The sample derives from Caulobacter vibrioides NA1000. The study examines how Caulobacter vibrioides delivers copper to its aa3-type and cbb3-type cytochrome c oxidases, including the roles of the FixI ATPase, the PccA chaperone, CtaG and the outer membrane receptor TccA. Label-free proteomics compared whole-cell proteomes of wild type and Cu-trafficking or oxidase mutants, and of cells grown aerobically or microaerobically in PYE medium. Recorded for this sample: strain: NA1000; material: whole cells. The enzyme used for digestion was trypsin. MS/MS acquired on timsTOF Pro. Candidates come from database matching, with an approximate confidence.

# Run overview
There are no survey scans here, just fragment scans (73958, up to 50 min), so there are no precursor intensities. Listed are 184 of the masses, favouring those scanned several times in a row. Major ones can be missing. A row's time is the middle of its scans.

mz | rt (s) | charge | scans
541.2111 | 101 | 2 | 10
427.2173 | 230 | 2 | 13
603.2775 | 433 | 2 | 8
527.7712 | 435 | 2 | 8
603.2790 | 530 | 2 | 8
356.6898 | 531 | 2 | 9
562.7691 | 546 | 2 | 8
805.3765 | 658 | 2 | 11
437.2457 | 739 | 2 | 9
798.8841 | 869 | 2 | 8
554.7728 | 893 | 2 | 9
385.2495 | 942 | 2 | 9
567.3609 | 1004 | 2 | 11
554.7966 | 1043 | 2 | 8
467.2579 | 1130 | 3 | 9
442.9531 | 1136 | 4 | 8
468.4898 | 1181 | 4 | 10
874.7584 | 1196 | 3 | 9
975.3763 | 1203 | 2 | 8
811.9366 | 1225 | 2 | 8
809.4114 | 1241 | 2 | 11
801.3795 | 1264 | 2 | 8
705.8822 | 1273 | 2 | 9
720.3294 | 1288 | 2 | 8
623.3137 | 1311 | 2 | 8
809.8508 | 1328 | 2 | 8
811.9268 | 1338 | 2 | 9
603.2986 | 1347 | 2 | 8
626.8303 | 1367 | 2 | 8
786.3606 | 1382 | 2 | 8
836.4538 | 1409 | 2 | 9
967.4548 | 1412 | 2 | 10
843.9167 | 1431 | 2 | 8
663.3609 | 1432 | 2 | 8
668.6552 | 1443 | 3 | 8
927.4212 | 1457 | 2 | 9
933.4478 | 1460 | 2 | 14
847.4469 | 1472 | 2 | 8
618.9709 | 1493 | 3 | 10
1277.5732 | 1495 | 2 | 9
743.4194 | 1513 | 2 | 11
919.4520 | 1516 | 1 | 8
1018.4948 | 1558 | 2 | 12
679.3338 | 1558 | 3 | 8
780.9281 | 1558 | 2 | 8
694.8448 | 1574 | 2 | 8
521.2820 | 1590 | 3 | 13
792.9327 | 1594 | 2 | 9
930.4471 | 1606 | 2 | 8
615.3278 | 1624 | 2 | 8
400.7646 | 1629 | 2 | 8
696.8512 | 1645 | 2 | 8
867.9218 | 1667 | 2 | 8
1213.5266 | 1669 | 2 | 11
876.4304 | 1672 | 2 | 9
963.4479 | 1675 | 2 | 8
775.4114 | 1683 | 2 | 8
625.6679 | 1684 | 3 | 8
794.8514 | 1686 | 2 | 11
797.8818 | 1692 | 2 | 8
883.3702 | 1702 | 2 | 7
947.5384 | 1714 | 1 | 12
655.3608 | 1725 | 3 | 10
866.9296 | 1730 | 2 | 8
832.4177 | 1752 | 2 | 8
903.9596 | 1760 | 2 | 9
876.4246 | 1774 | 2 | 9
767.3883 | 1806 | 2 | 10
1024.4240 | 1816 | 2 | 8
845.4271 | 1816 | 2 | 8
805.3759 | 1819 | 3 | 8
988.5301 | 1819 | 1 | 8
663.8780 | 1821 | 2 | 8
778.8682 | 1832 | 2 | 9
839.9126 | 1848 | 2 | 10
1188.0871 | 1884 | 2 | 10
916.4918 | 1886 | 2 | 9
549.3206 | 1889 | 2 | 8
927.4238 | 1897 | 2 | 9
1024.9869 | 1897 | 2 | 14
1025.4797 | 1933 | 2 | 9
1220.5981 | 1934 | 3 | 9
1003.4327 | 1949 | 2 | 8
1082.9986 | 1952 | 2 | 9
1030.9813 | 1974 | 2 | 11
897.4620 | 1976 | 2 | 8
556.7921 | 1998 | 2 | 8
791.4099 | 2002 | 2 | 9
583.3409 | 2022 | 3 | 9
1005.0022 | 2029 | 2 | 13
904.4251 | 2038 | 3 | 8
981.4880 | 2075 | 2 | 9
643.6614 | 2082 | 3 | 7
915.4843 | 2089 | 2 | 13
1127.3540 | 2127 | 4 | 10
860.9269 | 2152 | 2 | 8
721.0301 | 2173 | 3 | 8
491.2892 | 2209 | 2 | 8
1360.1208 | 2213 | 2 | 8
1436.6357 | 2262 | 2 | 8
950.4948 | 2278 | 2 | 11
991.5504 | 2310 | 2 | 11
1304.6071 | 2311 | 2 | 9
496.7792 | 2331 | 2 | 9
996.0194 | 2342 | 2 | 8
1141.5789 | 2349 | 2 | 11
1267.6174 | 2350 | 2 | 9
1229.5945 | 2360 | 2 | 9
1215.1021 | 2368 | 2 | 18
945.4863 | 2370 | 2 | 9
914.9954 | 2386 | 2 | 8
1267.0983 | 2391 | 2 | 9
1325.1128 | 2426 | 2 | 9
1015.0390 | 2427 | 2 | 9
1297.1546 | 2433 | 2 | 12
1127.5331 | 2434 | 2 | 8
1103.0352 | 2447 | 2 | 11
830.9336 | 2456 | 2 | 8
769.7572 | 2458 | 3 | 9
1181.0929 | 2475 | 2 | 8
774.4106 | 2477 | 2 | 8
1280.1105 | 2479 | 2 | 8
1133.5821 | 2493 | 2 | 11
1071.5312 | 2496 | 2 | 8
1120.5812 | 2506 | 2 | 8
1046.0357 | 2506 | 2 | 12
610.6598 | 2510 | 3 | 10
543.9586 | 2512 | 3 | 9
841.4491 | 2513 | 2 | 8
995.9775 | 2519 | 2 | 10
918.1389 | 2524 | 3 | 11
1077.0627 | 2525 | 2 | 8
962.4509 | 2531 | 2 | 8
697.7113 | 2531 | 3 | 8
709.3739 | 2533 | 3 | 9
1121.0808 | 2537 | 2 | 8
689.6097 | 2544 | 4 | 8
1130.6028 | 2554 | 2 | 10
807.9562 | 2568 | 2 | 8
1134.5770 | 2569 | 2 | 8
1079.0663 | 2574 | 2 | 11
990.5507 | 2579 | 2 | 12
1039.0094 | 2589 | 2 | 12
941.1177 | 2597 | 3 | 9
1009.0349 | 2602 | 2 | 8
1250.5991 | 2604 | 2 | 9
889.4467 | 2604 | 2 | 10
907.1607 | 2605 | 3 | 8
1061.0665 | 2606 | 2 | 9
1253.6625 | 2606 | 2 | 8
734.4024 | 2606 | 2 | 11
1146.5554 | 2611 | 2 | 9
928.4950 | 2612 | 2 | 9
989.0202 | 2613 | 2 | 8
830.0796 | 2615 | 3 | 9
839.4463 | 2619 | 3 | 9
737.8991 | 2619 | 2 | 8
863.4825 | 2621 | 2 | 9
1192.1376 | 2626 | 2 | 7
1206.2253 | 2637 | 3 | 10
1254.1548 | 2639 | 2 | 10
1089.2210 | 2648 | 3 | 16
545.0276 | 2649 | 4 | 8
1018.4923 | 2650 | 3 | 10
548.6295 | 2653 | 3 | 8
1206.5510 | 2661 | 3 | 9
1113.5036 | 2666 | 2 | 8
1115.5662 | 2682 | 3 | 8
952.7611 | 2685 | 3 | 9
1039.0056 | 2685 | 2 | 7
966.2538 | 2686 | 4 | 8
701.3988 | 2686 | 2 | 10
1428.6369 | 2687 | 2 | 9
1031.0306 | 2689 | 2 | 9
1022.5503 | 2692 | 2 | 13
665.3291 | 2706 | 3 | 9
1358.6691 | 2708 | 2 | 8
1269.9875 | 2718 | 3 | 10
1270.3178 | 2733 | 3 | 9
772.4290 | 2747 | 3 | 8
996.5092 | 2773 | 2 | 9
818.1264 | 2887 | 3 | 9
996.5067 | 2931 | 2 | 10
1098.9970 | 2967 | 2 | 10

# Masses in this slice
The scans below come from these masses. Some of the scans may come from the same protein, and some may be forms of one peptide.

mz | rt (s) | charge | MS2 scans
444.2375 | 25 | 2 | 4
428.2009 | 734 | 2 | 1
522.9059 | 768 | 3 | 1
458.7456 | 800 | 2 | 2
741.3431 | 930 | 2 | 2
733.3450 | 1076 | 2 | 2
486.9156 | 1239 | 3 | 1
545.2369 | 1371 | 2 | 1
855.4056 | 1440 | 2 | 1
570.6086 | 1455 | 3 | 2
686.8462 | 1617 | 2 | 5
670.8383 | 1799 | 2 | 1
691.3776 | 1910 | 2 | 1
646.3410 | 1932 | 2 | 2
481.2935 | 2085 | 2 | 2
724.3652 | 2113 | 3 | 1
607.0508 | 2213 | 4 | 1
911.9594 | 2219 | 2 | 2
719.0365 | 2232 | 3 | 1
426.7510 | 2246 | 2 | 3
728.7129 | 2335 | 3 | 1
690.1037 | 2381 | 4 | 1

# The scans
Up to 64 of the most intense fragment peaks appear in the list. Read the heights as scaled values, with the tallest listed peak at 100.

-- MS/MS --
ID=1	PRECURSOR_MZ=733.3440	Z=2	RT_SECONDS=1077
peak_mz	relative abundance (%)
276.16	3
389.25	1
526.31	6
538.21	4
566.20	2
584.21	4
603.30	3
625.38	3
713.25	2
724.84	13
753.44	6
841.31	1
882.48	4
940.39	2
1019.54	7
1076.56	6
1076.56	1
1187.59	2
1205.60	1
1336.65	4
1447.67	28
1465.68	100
Interpretation: EMEGHEQVHLTR
P(correct): 0.99
Source protein: 3-demethoxyubiquinol 3-hydroxylase (coq7, A0A0H3C8N7)
Peaks accounted for: {"y2": 276.16, "y3": 389.25, "y4": 526.31, "b5-H2O": 566.20, "b5": 584.21, "y10++": 603.30, "y5": 625.38, "b6": 713.25, "prec-NH3++": 724.84, "y6": 753.44, "b7": 841.31, "y7": 882.48, "b8": 940.39, "y8": 1019.54, "y9": 1076.56, "y10-H2O": 1187.59, "y10": 1205.60, "y11": 1336.65, "prec": 1465.68}

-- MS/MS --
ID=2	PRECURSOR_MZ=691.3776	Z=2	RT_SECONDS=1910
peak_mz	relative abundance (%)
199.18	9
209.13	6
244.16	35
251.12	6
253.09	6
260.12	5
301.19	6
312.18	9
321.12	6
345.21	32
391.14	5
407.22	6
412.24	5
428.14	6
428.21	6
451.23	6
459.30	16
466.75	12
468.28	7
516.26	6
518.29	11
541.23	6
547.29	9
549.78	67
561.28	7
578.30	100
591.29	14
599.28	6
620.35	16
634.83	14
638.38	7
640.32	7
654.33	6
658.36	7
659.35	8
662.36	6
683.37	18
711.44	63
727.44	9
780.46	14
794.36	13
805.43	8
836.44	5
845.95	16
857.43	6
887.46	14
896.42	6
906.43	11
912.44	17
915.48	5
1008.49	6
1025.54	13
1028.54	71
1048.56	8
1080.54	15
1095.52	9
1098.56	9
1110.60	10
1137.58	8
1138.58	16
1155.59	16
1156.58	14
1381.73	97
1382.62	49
Interpretation: unknown

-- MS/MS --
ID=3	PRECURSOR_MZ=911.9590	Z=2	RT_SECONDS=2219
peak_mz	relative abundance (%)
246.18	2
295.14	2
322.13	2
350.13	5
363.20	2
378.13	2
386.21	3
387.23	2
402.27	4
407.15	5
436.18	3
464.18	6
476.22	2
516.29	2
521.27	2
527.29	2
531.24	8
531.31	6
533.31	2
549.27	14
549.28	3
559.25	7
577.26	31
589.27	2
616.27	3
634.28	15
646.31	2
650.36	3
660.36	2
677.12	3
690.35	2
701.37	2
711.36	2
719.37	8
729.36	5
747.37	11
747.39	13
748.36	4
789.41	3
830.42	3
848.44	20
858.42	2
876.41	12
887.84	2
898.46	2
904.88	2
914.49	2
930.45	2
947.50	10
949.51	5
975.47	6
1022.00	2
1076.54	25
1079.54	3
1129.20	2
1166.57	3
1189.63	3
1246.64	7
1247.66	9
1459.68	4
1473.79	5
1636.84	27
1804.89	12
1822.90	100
Interpretation: GEYGGLGLEVTSEEGVVK
P(correct): 0.99
Source protein: Carboxy-terminal processing protease (CCNA_03548, A0A0H3CF90)
Peaks accounted for: {"y2": 246.18, "b3": 350.13, "y4": 402.27, "b4": 407.15, "a5": 436.18, "b5": 464.18, "y5": 531.31, "a6": 549.27, "b6-H2O": 559.25, "b6": 577.26, "b7-H2O": 616.27, "b7": 634.28, "y6": 660.36, "a8": 719.37, "b8-H2O": 729.36, "b8": 747.37, "y7": 747.39, "y8-H2O": 830.42, "y8": 848.44, "b9": 876.41, "y9": 947.50, "b10": 975.47, "b11": 1076.54, "y11": 1189.63, "y12": 1246.64, "y15": 1473.79, "y16": 1636.84, "prec": 1822.90}

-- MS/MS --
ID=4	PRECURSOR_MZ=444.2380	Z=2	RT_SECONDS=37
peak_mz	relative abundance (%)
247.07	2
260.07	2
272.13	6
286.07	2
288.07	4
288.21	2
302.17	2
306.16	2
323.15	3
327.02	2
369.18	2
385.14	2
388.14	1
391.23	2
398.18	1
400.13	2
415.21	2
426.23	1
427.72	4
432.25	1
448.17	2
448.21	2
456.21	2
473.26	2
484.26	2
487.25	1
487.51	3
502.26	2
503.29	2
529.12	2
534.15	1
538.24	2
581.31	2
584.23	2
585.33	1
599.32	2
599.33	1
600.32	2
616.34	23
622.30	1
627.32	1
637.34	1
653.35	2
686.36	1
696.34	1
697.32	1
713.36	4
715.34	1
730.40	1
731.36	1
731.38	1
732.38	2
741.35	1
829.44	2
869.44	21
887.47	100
Interpretation: RDPSKER
P(correct): 0.95
Source protein: TonB accessory protein exbD (exbD, A0A0H3C9Q8)
Peaks accounted for: {"b2": 272.13, "b3": 369.18, "y3": 432.25, "b4": 456.21, "y4-NH3": 502.26, "y5-NH3": 599.32, "y5": 616.34, "b6-NH3": 696.34, "b6": 713.36, "y6": 731.36, "prec": 887.47}

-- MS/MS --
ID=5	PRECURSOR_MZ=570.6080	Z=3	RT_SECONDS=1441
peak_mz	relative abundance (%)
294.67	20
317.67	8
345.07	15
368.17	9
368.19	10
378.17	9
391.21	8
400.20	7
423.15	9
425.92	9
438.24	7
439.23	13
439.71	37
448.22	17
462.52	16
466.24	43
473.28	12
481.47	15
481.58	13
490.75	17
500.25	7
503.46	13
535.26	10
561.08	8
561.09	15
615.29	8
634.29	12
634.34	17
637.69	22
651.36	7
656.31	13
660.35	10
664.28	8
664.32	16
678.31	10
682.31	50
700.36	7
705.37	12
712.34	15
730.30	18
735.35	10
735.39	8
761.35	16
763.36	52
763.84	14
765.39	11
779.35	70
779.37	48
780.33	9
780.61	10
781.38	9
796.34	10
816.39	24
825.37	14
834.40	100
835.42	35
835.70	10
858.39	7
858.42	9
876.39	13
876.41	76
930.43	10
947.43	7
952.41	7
Interpretation: VGAHTPAEAPPTGFDDK
P(correct): 0.90
Source protein: Carboxy-terminal processing protease (CCNA_03548, A0A0H3CF90)
Peaks accounted for: {"b7++": 317.67, "a5": 438.24, "b5-H2O": 448.22, "b5": 466.24, "PPTGF internal": 500.25, "b7": 634.34, "y6-H2O": 664.28, "y13-H2O++": 664.32, "y6": 682.31, "y7-H2O": 761.35, "b8": 763.36, "y7": 779.37, "b9-H2O": 816.39, "b9": 834.40, "y8-H2O": 858.39, "y8": 876.41, "y9-NH3": 930.43, "y9": 947.43}

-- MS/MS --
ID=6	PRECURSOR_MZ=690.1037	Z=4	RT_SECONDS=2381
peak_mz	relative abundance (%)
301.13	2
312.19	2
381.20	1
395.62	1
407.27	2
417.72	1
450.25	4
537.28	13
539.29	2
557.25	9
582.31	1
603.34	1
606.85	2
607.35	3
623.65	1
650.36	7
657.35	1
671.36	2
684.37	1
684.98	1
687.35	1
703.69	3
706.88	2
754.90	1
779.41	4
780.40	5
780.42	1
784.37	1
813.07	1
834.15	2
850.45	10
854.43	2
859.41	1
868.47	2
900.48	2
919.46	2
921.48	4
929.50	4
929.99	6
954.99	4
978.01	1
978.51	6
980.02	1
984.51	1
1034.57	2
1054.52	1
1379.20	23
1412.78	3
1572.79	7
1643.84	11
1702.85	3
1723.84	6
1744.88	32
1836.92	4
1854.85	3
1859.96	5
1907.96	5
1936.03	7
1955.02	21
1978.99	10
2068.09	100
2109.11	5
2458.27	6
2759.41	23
Interpretation: HYAGQIEELKDRDPALAAELSQFR
P(correct): 0.90
Source protein: 3-demethoxyubiquinol 3-hydroxylase (coq7, A0A0H3C8N7)
Peaks accounted for: {"b2": 301.13, "y6-H2O++": 381.20, "y3": 450.25, "y4": 537.28, "b5": 557.25, "y5": 650.36, "y6": 779.41, "y7": 850.45, "y8": 921.48, "y17++": 980.02, "y9": 1034.57, "b19++": 1054.52, "prec++": 1379.20, "b15": 1723.84, "b16": 1836.92, "b17": 1907.96, "b18": 1978.99}

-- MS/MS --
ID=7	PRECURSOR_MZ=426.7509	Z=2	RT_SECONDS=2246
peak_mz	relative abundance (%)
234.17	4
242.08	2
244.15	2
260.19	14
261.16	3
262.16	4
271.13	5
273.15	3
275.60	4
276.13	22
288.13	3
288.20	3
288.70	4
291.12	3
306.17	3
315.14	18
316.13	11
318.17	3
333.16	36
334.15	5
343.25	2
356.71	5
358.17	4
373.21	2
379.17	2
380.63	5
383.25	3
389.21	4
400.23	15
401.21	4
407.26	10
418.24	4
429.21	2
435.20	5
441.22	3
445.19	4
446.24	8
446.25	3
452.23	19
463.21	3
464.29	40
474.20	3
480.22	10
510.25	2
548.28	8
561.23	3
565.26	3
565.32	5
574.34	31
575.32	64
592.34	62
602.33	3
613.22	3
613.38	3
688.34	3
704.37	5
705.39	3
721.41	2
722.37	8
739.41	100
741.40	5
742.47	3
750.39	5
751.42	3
Interpretation: LFQGFLK
P(correct): 0.99
Source protein: DUF983 domain-containing protein (CCNA_03214, A0A0H3CCP1)
Peaks accounted for: {"y2": 260.19, "b2": 261.16, "FQG internal": 333.16, "b3": 389.21, "y3": 407.26, "prec-NH3++": 418.24, "b4-NH3": 429.21, "b4": 446.24, "y4": 464.29, "FQGF internal": 480.22, "y5-NH3": 575.32, "y5": 592.34, "y6-NH3": 722.37, "y6": 739.41}

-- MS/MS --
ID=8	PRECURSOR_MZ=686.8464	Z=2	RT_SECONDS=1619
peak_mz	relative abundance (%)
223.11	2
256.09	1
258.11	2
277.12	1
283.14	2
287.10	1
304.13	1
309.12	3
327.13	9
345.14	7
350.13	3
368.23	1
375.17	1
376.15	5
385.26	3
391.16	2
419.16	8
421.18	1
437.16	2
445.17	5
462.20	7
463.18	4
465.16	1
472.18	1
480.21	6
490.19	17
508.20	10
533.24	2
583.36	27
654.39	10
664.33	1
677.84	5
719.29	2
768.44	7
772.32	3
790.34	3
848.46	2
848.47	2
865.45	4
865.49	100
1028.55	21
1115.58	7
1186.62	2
Interpretation: ADASYPNAPTPIR
P(correct): 0.99
Source protein: DUF983 domain-containing protein (CCNA_03214, A0A0H3CCP1)
Peaks accounted for: {"b3": 258.11, "PNA internal": 283.14, "b4-H2O": 327.13, "b4": 345.14, "y3-NH3": 368.23, "YPN internal": 375.17, "y3": 385.26, "DASY internal": 437.16, "SYPN internal": 462.20, "a5": 480.21, "b5-H2O": 490.19, "b5": 508.20, "y5": 583.36, "y6": 654.39, "prec-H2O++": 677.84, "y7": 768.44, "b8-H2O": 772.32, "b8": 790.34, "y8-NH3": 848.46, "y8": 865.49, "y9": 1028.55, "y10": 1115.58, "y11": 1186.62}

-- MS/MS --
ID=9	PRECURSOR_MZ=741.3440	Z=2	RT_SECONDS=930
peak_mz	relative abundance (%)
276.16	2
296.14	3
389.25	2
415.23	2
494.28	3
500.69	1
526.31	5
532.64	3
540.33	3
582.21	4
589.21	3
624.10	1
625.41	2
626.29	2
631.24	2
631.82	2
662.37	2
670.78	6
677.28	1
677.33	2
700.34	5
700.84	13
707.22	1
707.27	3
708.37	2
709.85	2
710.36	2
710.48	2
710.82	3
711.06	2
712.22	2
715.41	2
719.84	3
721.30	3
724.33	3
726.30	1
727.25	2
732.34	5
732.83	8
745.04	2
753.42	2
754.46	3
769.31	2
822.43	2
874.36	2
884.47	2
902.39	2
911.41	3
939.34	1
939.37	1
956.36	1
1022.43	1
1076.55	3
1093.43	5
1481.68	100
Relative to scan 1, the neutral mass is about 16.00 Da heavier. Shared peaks include scan 1's y2, y3, y4, y6 and y9.
Interpretation: EM(+15.99)EGHEQVHLTR
P(correct): 0.90
Source protein: 3-demethoxyubiquinol 3-hydroxylase (coq7, A0A0H3C8N7)
Peaks accounted for: {"y2": 276.16, "y3": 389.25, "y4": 526.31, "b5-H2O": 582.21, "prec-H2O++": 732.34, "prec-NH3++": 732.83, "y6": 753.42, "b8-NH3": 939.34, "b8": 956.36, "y9": 1076.55, "b9": 1093.43}

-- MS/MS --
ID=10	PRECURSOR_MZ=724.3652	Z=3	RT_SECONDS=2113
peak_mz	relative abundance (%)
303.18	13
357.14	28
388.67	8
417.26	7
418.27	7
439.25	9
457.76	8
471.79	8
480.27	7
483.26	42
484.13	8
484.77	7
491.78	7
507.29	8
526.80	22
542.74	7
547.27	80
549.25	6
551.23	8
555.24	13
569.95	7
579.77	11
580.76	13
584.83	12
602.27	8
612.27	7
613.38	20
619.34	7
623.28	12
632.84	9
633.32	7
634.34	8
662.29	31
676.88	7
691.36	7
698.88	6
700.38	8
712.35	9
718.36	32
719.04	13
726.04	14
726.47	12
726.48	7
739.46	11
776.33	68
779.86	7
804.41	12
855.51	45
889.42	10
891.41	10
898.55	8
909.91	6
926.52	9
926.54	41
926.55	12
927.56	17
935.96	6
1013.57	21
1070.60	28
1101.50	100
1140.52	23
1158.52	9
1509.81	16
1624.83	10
Interpretation: FLRPVLEASGPDLNDPM(+15.99)QR
P(correct): 0.99
Source protein: NfeD-related membrane protease regulator (CCNA_03484, A0A0H3CD70)
Peaks accounted for: {"y2": 303.18, "SGPD internal": 357.14, "y6++": 388.67, "b3": 417.26, "y4-CH4SO": 483.26, "b9++": 507.29, "b10-H2O++": 526.80, "y9-NH3++": 542.74, "y4": 547.27, "PDLND internal": 555.24, "y10++": 579.77, "b5": 613.38, "y11++": 623.28, "b12-H2O++": 632.84, "b12-NH3++": 633.32, "y5": 662.29, "prec-H2O+++": 718.36, "b6": 726.47, "y6": 776.33, "y14++": 779.86, "b15-NH3++": 804.41, "b7": 855.51, "y7": 889.42, "a8": 898.55, "b8": 926.54, "b9": 1013.57, "b10": 1070.60, "y9": 1101.50, "y10-H2O": 1140.52, "y10": 1158.52, "b14": 1509.81, "b15": 1624.83}

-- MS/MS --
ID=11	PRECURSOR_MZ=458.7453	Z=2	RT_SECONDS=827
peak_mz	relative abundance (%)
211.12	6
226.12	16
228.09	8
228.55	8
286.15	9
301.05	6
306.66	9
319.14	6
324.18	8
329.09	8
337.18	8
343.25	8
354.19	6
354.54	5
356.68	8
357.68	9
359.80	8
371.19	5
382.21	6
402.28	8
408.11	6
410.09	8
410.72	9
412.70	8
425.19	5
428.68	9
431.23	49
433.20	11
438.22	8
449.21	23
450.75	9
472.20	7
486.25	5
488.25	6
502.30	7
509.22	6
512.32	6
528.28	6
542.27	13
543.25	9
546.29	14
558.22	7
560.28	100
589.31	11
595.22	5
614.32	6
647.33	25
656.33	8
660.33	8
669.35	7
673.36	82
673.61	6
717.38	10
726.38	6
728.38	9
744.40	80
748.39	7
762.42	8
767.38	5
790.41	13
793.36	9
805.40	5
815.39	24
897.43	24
Interpretation: ATALEQQR
P(correct): 0.99
Source protein: MerR-family transcriptional regulator (CCNA_00079, A0A0H3C4F7)
Peaks accounted for: {"b3-H2O": 226.12, "y2-NH3": 286.15, "y5++": 337.18, "LEQ internal": 371.19, "y3": 431.23, "b5": 486.25, "y4-H2O": 542.27, "y4-NH3": 543.25, "y4": 560.28, "y5-NH3": 656.33, "y5": 673.36, "y6-H2O": 726.38, "y6": 744.40}

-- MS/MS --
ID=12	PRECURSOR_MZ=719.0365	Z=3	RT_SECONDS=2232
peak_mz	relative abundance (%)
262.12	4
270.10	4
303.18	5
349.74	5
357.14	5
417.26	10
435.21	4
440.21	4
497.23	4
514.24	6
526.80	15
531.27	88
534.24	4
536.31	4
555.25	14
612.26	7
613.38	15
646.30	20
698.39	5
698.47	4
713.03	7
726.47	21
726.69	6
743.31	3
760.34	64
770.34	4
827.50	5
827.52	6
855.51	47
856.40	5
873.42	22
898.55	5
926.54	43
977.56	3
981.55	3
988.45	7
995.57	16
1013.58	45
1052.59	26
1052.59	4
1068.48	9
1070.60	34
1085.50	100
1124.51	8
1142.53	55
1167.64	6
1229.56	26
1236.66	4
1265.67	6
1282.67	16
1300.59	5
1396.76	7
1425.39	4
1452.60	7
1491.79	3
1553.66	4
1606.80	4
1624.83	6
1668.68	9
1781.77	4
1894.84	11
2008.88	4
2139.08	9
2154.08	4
Compared with scan 10, this peptide measures about 15.99 Da lighter. Shared peaks include scan 10's b5, b6, b7, b8, b9, b10, b15 and y2. Moved by the same mass: scan 10's y4 to 531.27, y5 to 646.30, y6 to 760.34, y7 to 873.42, y9 to 1085.50.
Interpretation: FLRPVLEASGPDLNDPMQR
P(correct): 0.99
Source protein: NfeD-related membrane protease regulator (CCNA_03484, A0A0H3CD70)
Peaks accounted for: {"y2": 303.18, "b3": 417.26, "PDLN internal": 440.21, "y4-NH3": 514.24, "b10-H2O++": 526.80, "y4": 531.27, "b5": 613.38, "y5": 646.30, "b13++": 698.39, "a6": 698.47, "prec-H2O+++": 713.03, "b6": 726.47, "y6-NH3": 743.31, "y6": 760.34, "a7": 827.52, "b7": 855.51, "y7-NH3": 856.40, "y7": 873.42, "a8": 898.55, "b8": 926.54, "y8": 988.45, "b9-H2O": 995.57, "b9": 1013.58, "b10-H2O": 1052.59, "y9-NH3": 1068.48, "b10": 1070.60, "y9": 1085.50, "y10-H2O": 1124.51, "y10": 1142.53, "b11": 1167.64, "y11": 1229.56, "b12": 1282.67, "y12": 1300.59, "b14-H2O": 1491.79, "b15": 1624.83}

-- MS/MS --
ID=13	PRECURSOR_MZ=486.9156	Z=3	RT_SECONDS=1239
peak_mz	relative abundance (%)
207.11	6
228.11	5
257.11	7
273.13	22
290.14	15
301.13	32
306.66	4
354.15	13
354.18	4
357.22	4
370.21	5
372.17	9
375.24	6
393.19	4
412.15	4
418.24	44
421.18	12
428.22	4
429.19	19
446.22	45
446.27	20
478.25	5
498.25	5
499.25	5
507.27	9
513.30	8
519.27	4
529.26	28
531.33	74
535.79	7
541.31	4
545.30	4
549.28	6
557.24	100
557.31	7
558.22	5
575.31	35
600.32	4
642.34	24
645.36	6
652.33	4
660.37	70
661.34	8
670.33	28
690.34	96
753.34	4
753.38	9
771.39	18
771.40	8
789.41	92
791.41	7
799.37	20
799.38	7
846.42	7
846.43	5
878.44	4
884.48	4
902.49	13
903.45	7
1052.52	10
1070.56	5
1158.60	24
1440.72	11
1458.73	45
Interpretation: HYAGQIEELKDR
P(correct): 0.99
Source protein: 3-demethoxyubiquinol 3-hydroxylase (coq7, A0A0H3C8N7)
Peaks accounted for: {"a2": 273.13, "y2": 290.14, "b2": 301.13, "b3-H2O": 354.15, "AGQI internal": 370.21, "b3": 372.17, "y3": 418.24, "b4": 429.19, "y8-NH3++": 507.27, "y4": 531.33, "b5": 557.24, "a6": 642.34, "y5": 660.37, "y11++": 661.34, "b6": 670.33, "y6-H2O": 771.40, "y6": 789.41, "b7": 799.37, "y7-H2O": 884.48, "y7": 902.49, "y10": 1158.60, "prec": 1458.73}

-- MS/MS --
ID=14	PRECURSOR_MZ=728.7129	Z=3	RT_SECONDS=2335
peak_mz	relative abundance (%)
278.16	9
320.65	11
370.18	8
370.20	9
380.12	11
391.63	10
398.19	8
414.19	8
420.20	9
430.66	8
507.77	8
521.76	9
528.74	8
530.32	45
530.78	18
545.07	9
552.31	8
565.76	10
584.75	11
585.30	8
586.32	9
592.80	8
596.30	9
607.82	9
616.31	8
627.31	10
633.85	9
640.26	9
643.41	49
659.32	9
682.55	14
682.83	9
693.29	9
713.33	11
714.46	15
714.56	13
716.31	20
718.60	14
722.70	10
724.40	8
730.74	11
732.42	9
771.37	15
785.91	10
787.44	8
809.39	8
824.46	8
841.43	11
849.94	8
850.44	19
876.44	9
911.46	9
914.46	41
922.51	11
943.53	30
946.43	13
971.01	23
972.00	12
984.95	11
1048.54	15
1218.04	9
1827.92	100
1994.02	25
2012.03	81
Against scan 11, the neutral mass is about 1267.64 Da heavier. Moved by the same mass, divided by the ion's charge: scan 11's y4 to 1827.92 (y15 here), y5++ to 971.01 (y16++ here), y6 to 2012.03 (y17 here).
Interpretation: ATALEQQRDDIDNALIELR
P(correct): 0.99
Source protein: MerR-family transcriptional regulator (CCNA_00079, A0A0H3C4F7)
Peaks accounted for: {"y4": 530.32, "y10++": 586.32, "b6-H2O": 596.30, "y5": 643.41, "y6": 714.46, "prec-H2O+++": 722.70, "b14++": 771.37, "y13++": 785.91, "y14-NH3++": 841.43, "y14++": 849.94, "y15++": 914.46, "y8": 943.53, "y16++": 971.01, "y18-NH3++": 1048.54, "y15": 1827.92, "y17-H2O": 1994.02, "y17": 2012.03}

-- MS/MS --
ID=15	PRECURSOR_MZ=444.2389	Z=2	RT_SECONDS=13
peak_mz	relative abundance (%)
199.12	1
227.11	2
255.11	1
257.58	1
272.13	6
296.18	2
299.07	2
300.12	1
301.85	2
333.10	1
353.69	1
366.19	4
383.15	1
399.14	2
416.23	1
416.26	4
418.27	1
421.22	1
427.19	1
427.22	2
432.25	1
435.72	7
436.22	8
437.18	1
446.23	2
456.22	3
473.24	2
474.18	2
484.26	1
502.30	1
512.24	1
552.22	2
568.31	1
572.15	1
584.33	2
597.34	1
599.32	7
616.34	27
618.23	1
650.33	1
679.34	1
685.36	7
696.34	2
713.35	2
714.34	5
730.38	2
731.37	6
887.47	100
The same precursor as scan 4 and at about the same time. Recurring here: scan 4's b2, b4, b6, y3, y5 and y6.
Interpretation: RDPSKER
P(correct): 0.98
Source protein: TonB accessory protein exbD (exbD, A0A0H3C9Q8)
Peaks accounted for: {"b2-NH3": 255.11, "b2": 272.13, "DPS internal": 300.12, "y6++": 366.19, "y3": 432.25, "prec-NH3++": 435.72, "b4": 456.22, "b5": 584.33, "y5-NH3": 599.32, "y5": 616.34, "a6": 685.36, "b6-NH3": 696.34, "b6": 713.35, "y6-NH3": 714.34, "y6": 731.37, "prec": 887.47}

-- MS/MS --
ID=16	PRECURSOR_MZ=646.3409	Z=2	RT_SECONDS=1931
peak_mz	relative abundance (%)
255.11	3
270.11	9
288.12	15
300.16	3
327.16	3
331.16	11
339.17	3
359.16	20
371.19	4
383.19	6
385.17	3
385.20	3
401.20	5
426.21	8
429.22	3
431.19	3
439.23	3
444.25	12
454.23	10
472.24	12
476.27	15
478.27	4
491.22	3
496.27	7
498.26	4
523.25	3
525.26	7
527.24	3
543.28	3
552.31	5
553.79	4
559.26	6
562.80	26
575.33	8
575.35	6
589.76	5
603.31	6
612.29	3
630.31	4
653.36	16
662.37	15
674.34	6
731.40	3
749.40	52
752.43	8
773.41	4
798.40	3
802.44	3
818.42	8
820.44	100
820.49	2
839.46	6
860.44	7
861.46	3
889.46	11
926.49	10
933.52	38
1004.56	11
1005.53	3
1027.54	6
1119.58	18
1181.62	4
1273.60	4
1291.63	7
Interpretation: ATDALASSVSELK
P(correct): 0.99
Source protein: Carboxy-terminal processing protease (CCNA_03548, A0A0H3CF90)
Peaks accounted for: {"b3-H2O": 270.11, "b3": 288.12, "a4": 331.16, "b4": 359.16, "DALA internal": 371.19, "TDAL internal": 401.20, "a5": 444.25, "b5-H2O": 454.23, "b5": 472.24, "y4": 476.27, "b6-H2O": 525.26, "b6": 543.28, "y5": 575.35, "b7-H2O": 612.29, "b7": 630.31, "y6": 662.37, "y7-H2O": 731.40, "y7": 749.40, "b9-H2O": 798.40, "y8-H2O": 802.44, "y8": 820.44, "y9": 933.52, "y10": 1004.56, "y11": 1119.58}

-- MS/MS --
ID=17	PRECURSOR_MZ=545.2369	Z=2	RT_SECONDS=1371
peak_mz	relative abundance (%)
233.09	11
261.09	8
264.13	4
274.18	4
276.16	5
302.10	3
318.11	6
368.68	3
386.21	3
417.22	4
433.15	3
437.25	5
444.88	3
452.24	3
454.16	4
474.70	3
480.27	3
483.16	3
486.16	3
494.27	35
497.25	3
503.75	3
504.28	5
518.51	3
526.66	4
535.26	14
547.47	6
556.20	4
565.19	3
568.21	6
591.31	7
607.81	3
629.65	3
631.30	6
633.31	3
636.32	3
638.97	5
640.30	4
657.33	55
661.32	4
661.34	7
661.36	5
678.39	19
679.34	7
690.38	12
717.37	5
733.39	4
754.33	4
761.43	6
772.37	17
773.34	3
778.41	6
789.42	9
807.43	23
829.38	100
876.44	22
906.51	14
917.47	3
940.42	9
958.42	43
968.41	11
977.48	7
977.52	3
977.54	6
Interpretation: MEGDYGYVR
P(correct): 0.99
Source protein: Carboxy-terminal processing protease (CCNA_03548, A0A0H3CF90)
Peaks accounted for: {"a2": 233.09, "b2": 261.09, "y2": 274.18, "EGD internal": 302.10, "b3": 318.11, "b4": 433.15, "y3": 437.25, "y4": 494.27, "y5-NH3": 640.30, "y5": 657.33, "y6": 772.37, "y7": 829.38, "y8-H2O": 940.42, "y8": 958.42}
Looks chimeric with: LTDAVSVETR, charge 2, m/z 545.79; its peaks: y4 504.28, y6 690.38, y8 876.44, y9 977.48

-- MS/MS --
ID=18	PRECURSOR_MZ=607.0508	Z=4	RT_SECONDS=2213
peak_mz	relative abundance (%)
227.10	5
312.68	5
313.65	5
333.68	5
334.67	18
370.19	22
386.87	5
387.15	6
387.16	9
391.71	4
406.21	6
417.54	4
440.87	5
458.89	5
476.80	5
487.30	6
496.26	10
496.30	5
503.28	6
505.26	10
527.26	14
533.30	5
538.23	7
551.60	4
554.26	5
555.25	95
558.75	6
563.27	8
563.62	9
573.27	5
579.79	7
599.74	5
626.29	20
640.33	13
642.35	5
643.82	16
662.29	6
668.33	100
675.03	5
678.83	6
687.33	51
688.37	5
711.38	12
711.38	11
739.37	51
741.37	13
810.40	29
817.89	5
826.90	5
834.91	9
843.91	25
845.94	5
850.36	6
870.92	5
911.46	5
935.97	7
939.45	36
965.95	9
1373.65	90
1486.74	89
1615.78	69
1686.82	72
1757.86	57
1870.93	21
Interpretation: DRDPALAAELSQFRDDELAHR
P(correct): 0.99
Source protein: 3-demethoxyubiquinol 3-hydroxylase (coq7, A0A0H3C8N7)
Peaks accounted for: {"b6++": 334.67, "b7++": 370.19, "b3": 387.16, "y12+++": 496.26, "y4": 496.30, "a5": 527.26, "b5-NH3": 538.23, "b5": 555.25, "y9++": 579.79, "y10++": 643.82, "b6": 668.33, "y11-NH3++": 678.83, "y11++": 687.33, "a7": 711.38, "b7": 739.37, "b8": 810.40, "b15-NH3++": 834.91, "y14++": 843.91, "y15-NH3++": 870.92, "a9": 911.46, "y16++": 935.97, "b9": 939.45, "y11": 1373.65, "y12": 1486.74, "y13": 1615.78, "y14": 1686.82, "y15": 1757.86, "y16": 1870.93}

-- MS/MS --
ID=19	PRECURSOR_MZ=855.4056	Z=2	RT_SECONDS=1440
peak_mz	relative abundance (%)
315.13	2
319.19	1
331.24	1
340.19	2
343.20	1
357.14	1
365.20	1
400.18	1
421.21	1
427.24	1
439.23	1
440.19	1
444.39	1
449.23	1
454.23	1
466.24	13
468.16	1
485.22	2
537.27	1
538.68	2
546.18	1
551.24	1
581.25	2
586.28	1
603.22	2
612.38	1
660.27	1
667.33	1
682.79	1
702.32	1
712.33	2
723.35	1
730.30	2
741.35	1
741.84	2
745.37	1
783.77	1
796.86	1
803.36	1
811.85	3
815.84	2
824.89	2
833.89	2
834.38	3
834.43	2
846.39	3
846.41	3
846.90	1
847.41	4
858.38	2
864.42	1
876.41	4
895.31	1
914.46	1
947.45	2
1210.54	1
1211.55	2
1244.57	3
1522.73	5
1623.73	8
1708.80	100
Interpretation: VGAHTPAEAPPTGFDDK
P(correct): 0.90
Source protein: Carboxy-terminal processing protease (CCNA_03548, A0A0H3CF90)
Peaks accounted for: {"b4": 365.20, "b5": 466.24, "y5": 581.25, "b14++": 667.33, "y14++": 741.84, "b8-H2O": 745.37, "y16-H2O++": 796.86, "prec-H2O++": 846.41, "prec-NH3++": 846.90, "y8": 876.41, "y9": 947.45, "y12": 1244.57}

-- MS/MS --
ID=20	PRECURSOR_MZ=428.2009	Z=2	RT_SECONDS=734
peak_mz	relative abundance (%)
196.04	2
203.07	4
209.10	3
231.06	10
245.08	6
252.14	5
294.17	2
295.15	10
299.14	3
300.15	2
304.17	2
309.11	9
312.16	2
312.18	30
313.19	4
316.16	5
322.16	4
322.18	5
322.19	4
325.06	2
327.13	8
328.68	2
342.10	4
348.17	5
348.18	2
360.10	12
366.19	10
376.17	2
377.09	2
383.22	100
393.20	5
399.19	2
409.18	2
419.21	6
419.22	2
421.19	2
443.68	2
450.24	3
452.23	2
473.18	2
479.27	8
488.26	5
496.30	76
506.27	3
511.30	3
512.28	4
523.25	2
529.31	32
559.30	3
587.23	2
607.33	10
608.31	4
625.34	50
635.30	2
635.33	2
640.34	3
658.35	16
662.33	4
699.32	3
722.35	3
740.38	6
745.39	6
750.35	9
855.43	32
Interpretation: DDELAHR
P(correct): 0.99
Source protein: 3-demethoxyubiquinol 3-hydroxylase (coq7, A0A0H3C8N7)
Peaks accounted for: {"a2": 203.07, "AH internal": 209.10, "b2": 231.06, "DE internal": 245.08, "y2-H2O": 294.17, "y2-NH3": 295.15, "y5-H2O++": 304.17, "y2": 312.18, "LAH internal": 322.19, "b3-H2O": 342.10, "b3": 360.10, "y3-NH3": 366.19, "y3": 383.22, "b4": 473.18, "y4-NH3": 479.27, "y4": 496.30, "y5-H2O": 607.33, "y5-NH3": 608.31, "y5": 625.34, "y6-H2O": 722.35, "y6": 740.38}

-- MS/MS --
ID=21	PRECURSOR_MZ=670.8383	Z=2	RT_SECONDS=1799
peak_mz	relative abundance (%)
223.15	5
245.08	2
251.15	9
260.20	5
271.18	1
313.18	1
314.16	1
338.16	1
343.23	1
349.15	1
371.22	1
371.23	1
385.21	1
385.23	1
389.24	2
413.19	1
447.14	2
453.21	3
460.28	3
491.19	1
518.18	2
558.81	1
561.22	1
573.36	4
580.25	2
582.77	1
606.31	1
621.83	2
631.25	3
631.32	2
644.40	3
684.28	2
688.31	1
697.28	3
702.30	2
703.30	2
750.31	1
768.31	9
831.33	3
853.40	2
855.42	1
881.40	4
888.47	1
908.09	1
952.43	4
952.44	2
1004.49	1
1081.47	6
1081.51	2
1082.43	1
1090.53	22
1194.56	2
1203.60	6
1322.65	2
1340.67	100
Interpretation: HISDEDALAELK
P(correct): 0.99
Source protein: Tryptophan halogenase superfamily protein (CCNA_01022, A0A0H3C6Y9)
Peaks accounted for: {"a2": 223.15, "b2": 251.15, "y2": 260.20, "b6++": 349.15, "y7-H2O++": 371.22, "y3-H2O": 371.23, "ALAE internal": 385.21, "y3": 389.24, "SDED internal": 447.14, "b4": 453.21, "y4": 460.28, "y5": 573.36, "y6": 644.40, "b6": 697.28, "b7-H2O": 750.31, "b7": 768.31, "a8": 853.40, "b8": 881.40, "y8": 888.47, "b9": 952.44, "b10": 1081.47, "y10": 1090.53, "b11": 1194.56, "y11": 1203.60, "prec": 1340.67}

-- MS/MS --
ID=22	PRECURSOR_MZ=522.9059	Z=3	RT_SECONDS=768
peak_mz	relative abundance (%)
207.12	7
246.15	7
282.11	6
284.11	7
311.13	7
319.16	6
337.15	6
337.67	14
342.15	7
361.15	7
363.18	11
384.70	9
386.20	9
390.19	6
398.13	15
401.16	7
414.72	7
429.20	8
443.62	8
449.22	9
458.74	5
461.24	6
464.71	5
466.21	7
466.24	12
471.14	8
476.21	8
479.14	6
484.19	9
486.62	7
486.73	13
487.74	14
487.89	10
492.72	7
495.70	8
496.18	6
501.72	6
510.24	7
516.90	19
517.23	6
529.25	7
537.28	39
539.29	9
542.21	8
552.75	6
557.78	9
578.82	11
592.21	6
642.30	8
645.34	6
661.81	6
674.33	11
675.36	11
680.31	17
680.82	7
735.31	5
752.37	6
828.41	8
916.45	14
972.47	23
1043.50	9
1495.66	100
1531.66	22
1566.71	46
Interpretation: AHEDAAGSGPHAGYAR
P(correct): 0.99
Source protein: RNA polymerase sigma factor (CCNA_00393, A0A0H3C6Q7)
Peaks accounted for: {"y2": 246.15, "y6++": 337.67, "b8-H2O++": 361.15, "GPHA internal": 363.18, "y7++": 386.20, "y4-NH3": 449.22, "y4": 466.24, "y10++": 486.73, "prec-H2O+++": 516.90, "prec-NH3+++": 517.23, "y5": 537.28, "y12++": 557.78, "y6": 674.33, "y8": 828.41, "y10": 972.47, "y11": 1043.50, "y15": 1495.66}

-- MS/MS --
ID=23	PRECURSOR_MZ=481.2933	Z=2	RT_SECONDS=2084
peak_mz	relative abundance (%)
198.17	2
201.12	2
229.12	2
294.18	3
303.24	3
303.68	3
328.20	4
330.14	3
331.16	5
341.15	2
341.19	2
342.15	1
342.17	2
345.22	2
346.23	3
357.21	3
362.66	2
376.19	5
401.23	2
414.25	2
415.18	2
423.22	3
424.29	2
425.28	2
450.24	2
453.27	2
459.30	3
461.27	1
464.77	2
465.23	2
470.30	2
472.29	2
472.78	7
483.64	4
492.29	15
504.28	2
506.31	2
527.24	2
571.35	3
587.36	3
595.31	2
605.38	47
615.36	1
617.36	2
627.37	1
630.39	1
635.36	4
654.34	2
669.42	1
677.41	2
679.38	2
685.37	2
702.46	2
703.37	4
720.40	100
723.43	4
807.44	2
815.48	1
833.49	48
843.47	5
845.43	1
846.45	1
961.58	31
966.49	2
Interpretation: KIDLFLGR
P(correct): 0.99
Source protein: Tryptophan halogenase superfamily protein (CCNA_01022, A0A0H3C6Y9)
Peaks accounted for: {"ID-CO internal": 201.12, "ID internal": 229.12, "y3": 345.22, "b3": 357.21, "b4-NH3": 453.27, "b4": 470.30, "prec-H2O++": 472.29, "prec-NH3++": 472.78, "y4": 492.29, "y5": 605.38, "b5": 617.36, "y6-NH3": 703.37, "y6": 720.40, "y7-H2O": 815.48, "y7": 833.49, "prec": 961.58}

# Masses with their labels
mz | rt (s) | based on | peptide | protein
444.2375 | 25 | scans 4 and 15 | RDPSKER | exbD
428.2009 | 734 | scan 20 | DDELAHR | coq7
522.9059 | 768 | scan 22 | AHEDAAGSGPHAGYAR | RNA polymerase sigma factor (A0A0H3C6Q7)
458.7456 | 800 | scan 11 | ATALEQQR | MerR-family transcriptional regulator (A0A0H3C4F7)
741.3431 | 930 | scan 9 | EM(+15.99)EGHEQVHLTR | coq7
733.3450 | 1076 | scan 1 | EMEGHEQVHLTR | coq7
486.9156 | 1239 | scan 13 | HYAGQIEELKDR | coq7
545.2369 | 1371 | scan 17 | MEGDYGYVR | Carboxy-terminal processing protease (A0A0H3CF90)
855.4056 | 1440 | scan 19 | VGAHTPAEAPPTGFDDK | Carboxy-terminal processing protease (A0A0H3CF90)
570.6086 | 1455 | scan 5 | VGAHTPAEAPPTGFDDK | Carboxy-terminal processing protease (A0A0H3CF90)
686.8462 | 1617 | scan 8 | ADASYPNAPTPIR | DUF983 domain-containing protein (A0A0H3CCP1)
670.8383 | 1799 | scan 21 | HISDEDALAELK | Tryptophan halogenase superfamily protein (A0A0H3C6Y9)
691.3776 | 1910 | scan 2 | not assigned | -
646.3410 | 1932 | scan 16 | ATDALASSVSELK | Carboxy-terminal processing protease (A0A0H3CF90)
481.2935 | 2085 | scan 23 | KIDLFLGR | Tryptophan halogenase superfamily protein (A0A0H3C6Y9)
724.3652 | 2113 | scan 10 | FLRPVLEASGPDLNDPM(+15.99)QR | NfeD-related membrane protease regulator (A0A0H3CD70)
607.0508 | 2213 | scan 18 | DRDPALAAELSQFRDDELAHR | coq7
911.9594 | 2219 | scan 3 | GEYGGLGLEVTSEEGVVK | Carboxy-terminal processing protease (A0A0H3CF90)
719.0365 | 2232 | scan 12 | FLRPVLEASGPDLNDPMQR | NfeD-related membrane protease regulator (A0A0H3CD70)
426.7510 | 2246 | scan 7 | LFQGFLK | DUF983 domain-containing protein (A0A0H3CCP1)
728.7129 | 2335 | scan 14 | ATALEQQRDDIDNALIELR | MerR-family transcriptional regulator (A0A0H3C4F7)
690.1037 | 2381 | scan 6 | HYAGQIEELKDRDPALAAELSQFR | coq7

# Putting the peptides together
- Scans 1, 6, 9, 13, 18 and 20: 5 peptides of 3-demethoxyubiquinol 3-hydroxylase (coq7, A0A0H3C8N7). These scans cover residues 58-69 and 121-151 of its 186 residues.
- Scans 3, 5, 16, 17 and 19: 4 peptides of Carboxy-terminal processing protease (CCNA_03548, A0A0H3CF90). These scans cover residues 96-113, 192-200, 208-220 and 396-412 of its 464 residues.
- Scans 7 and 8: 2 peptides of DUF983 domain-containing protein (CCNA_03214, A0A0H3CCP1). These scans cover residues 2-14 and 29-35 of its 136 residues.
- Scans 11 and 14: 2 peptides of MerR-family transcriptional regulator (CCNA_00079, A0A0H3C4F7). These scans cover residues 99-117 of its 159 residues.
- Scans 21 and 23: 2 peptides of Tryptophan halogenase superfamily protein (CCNA_01022, A0A0H3C6Y9). These scans cover residues 290-301 and 420-427 of its 510 residues.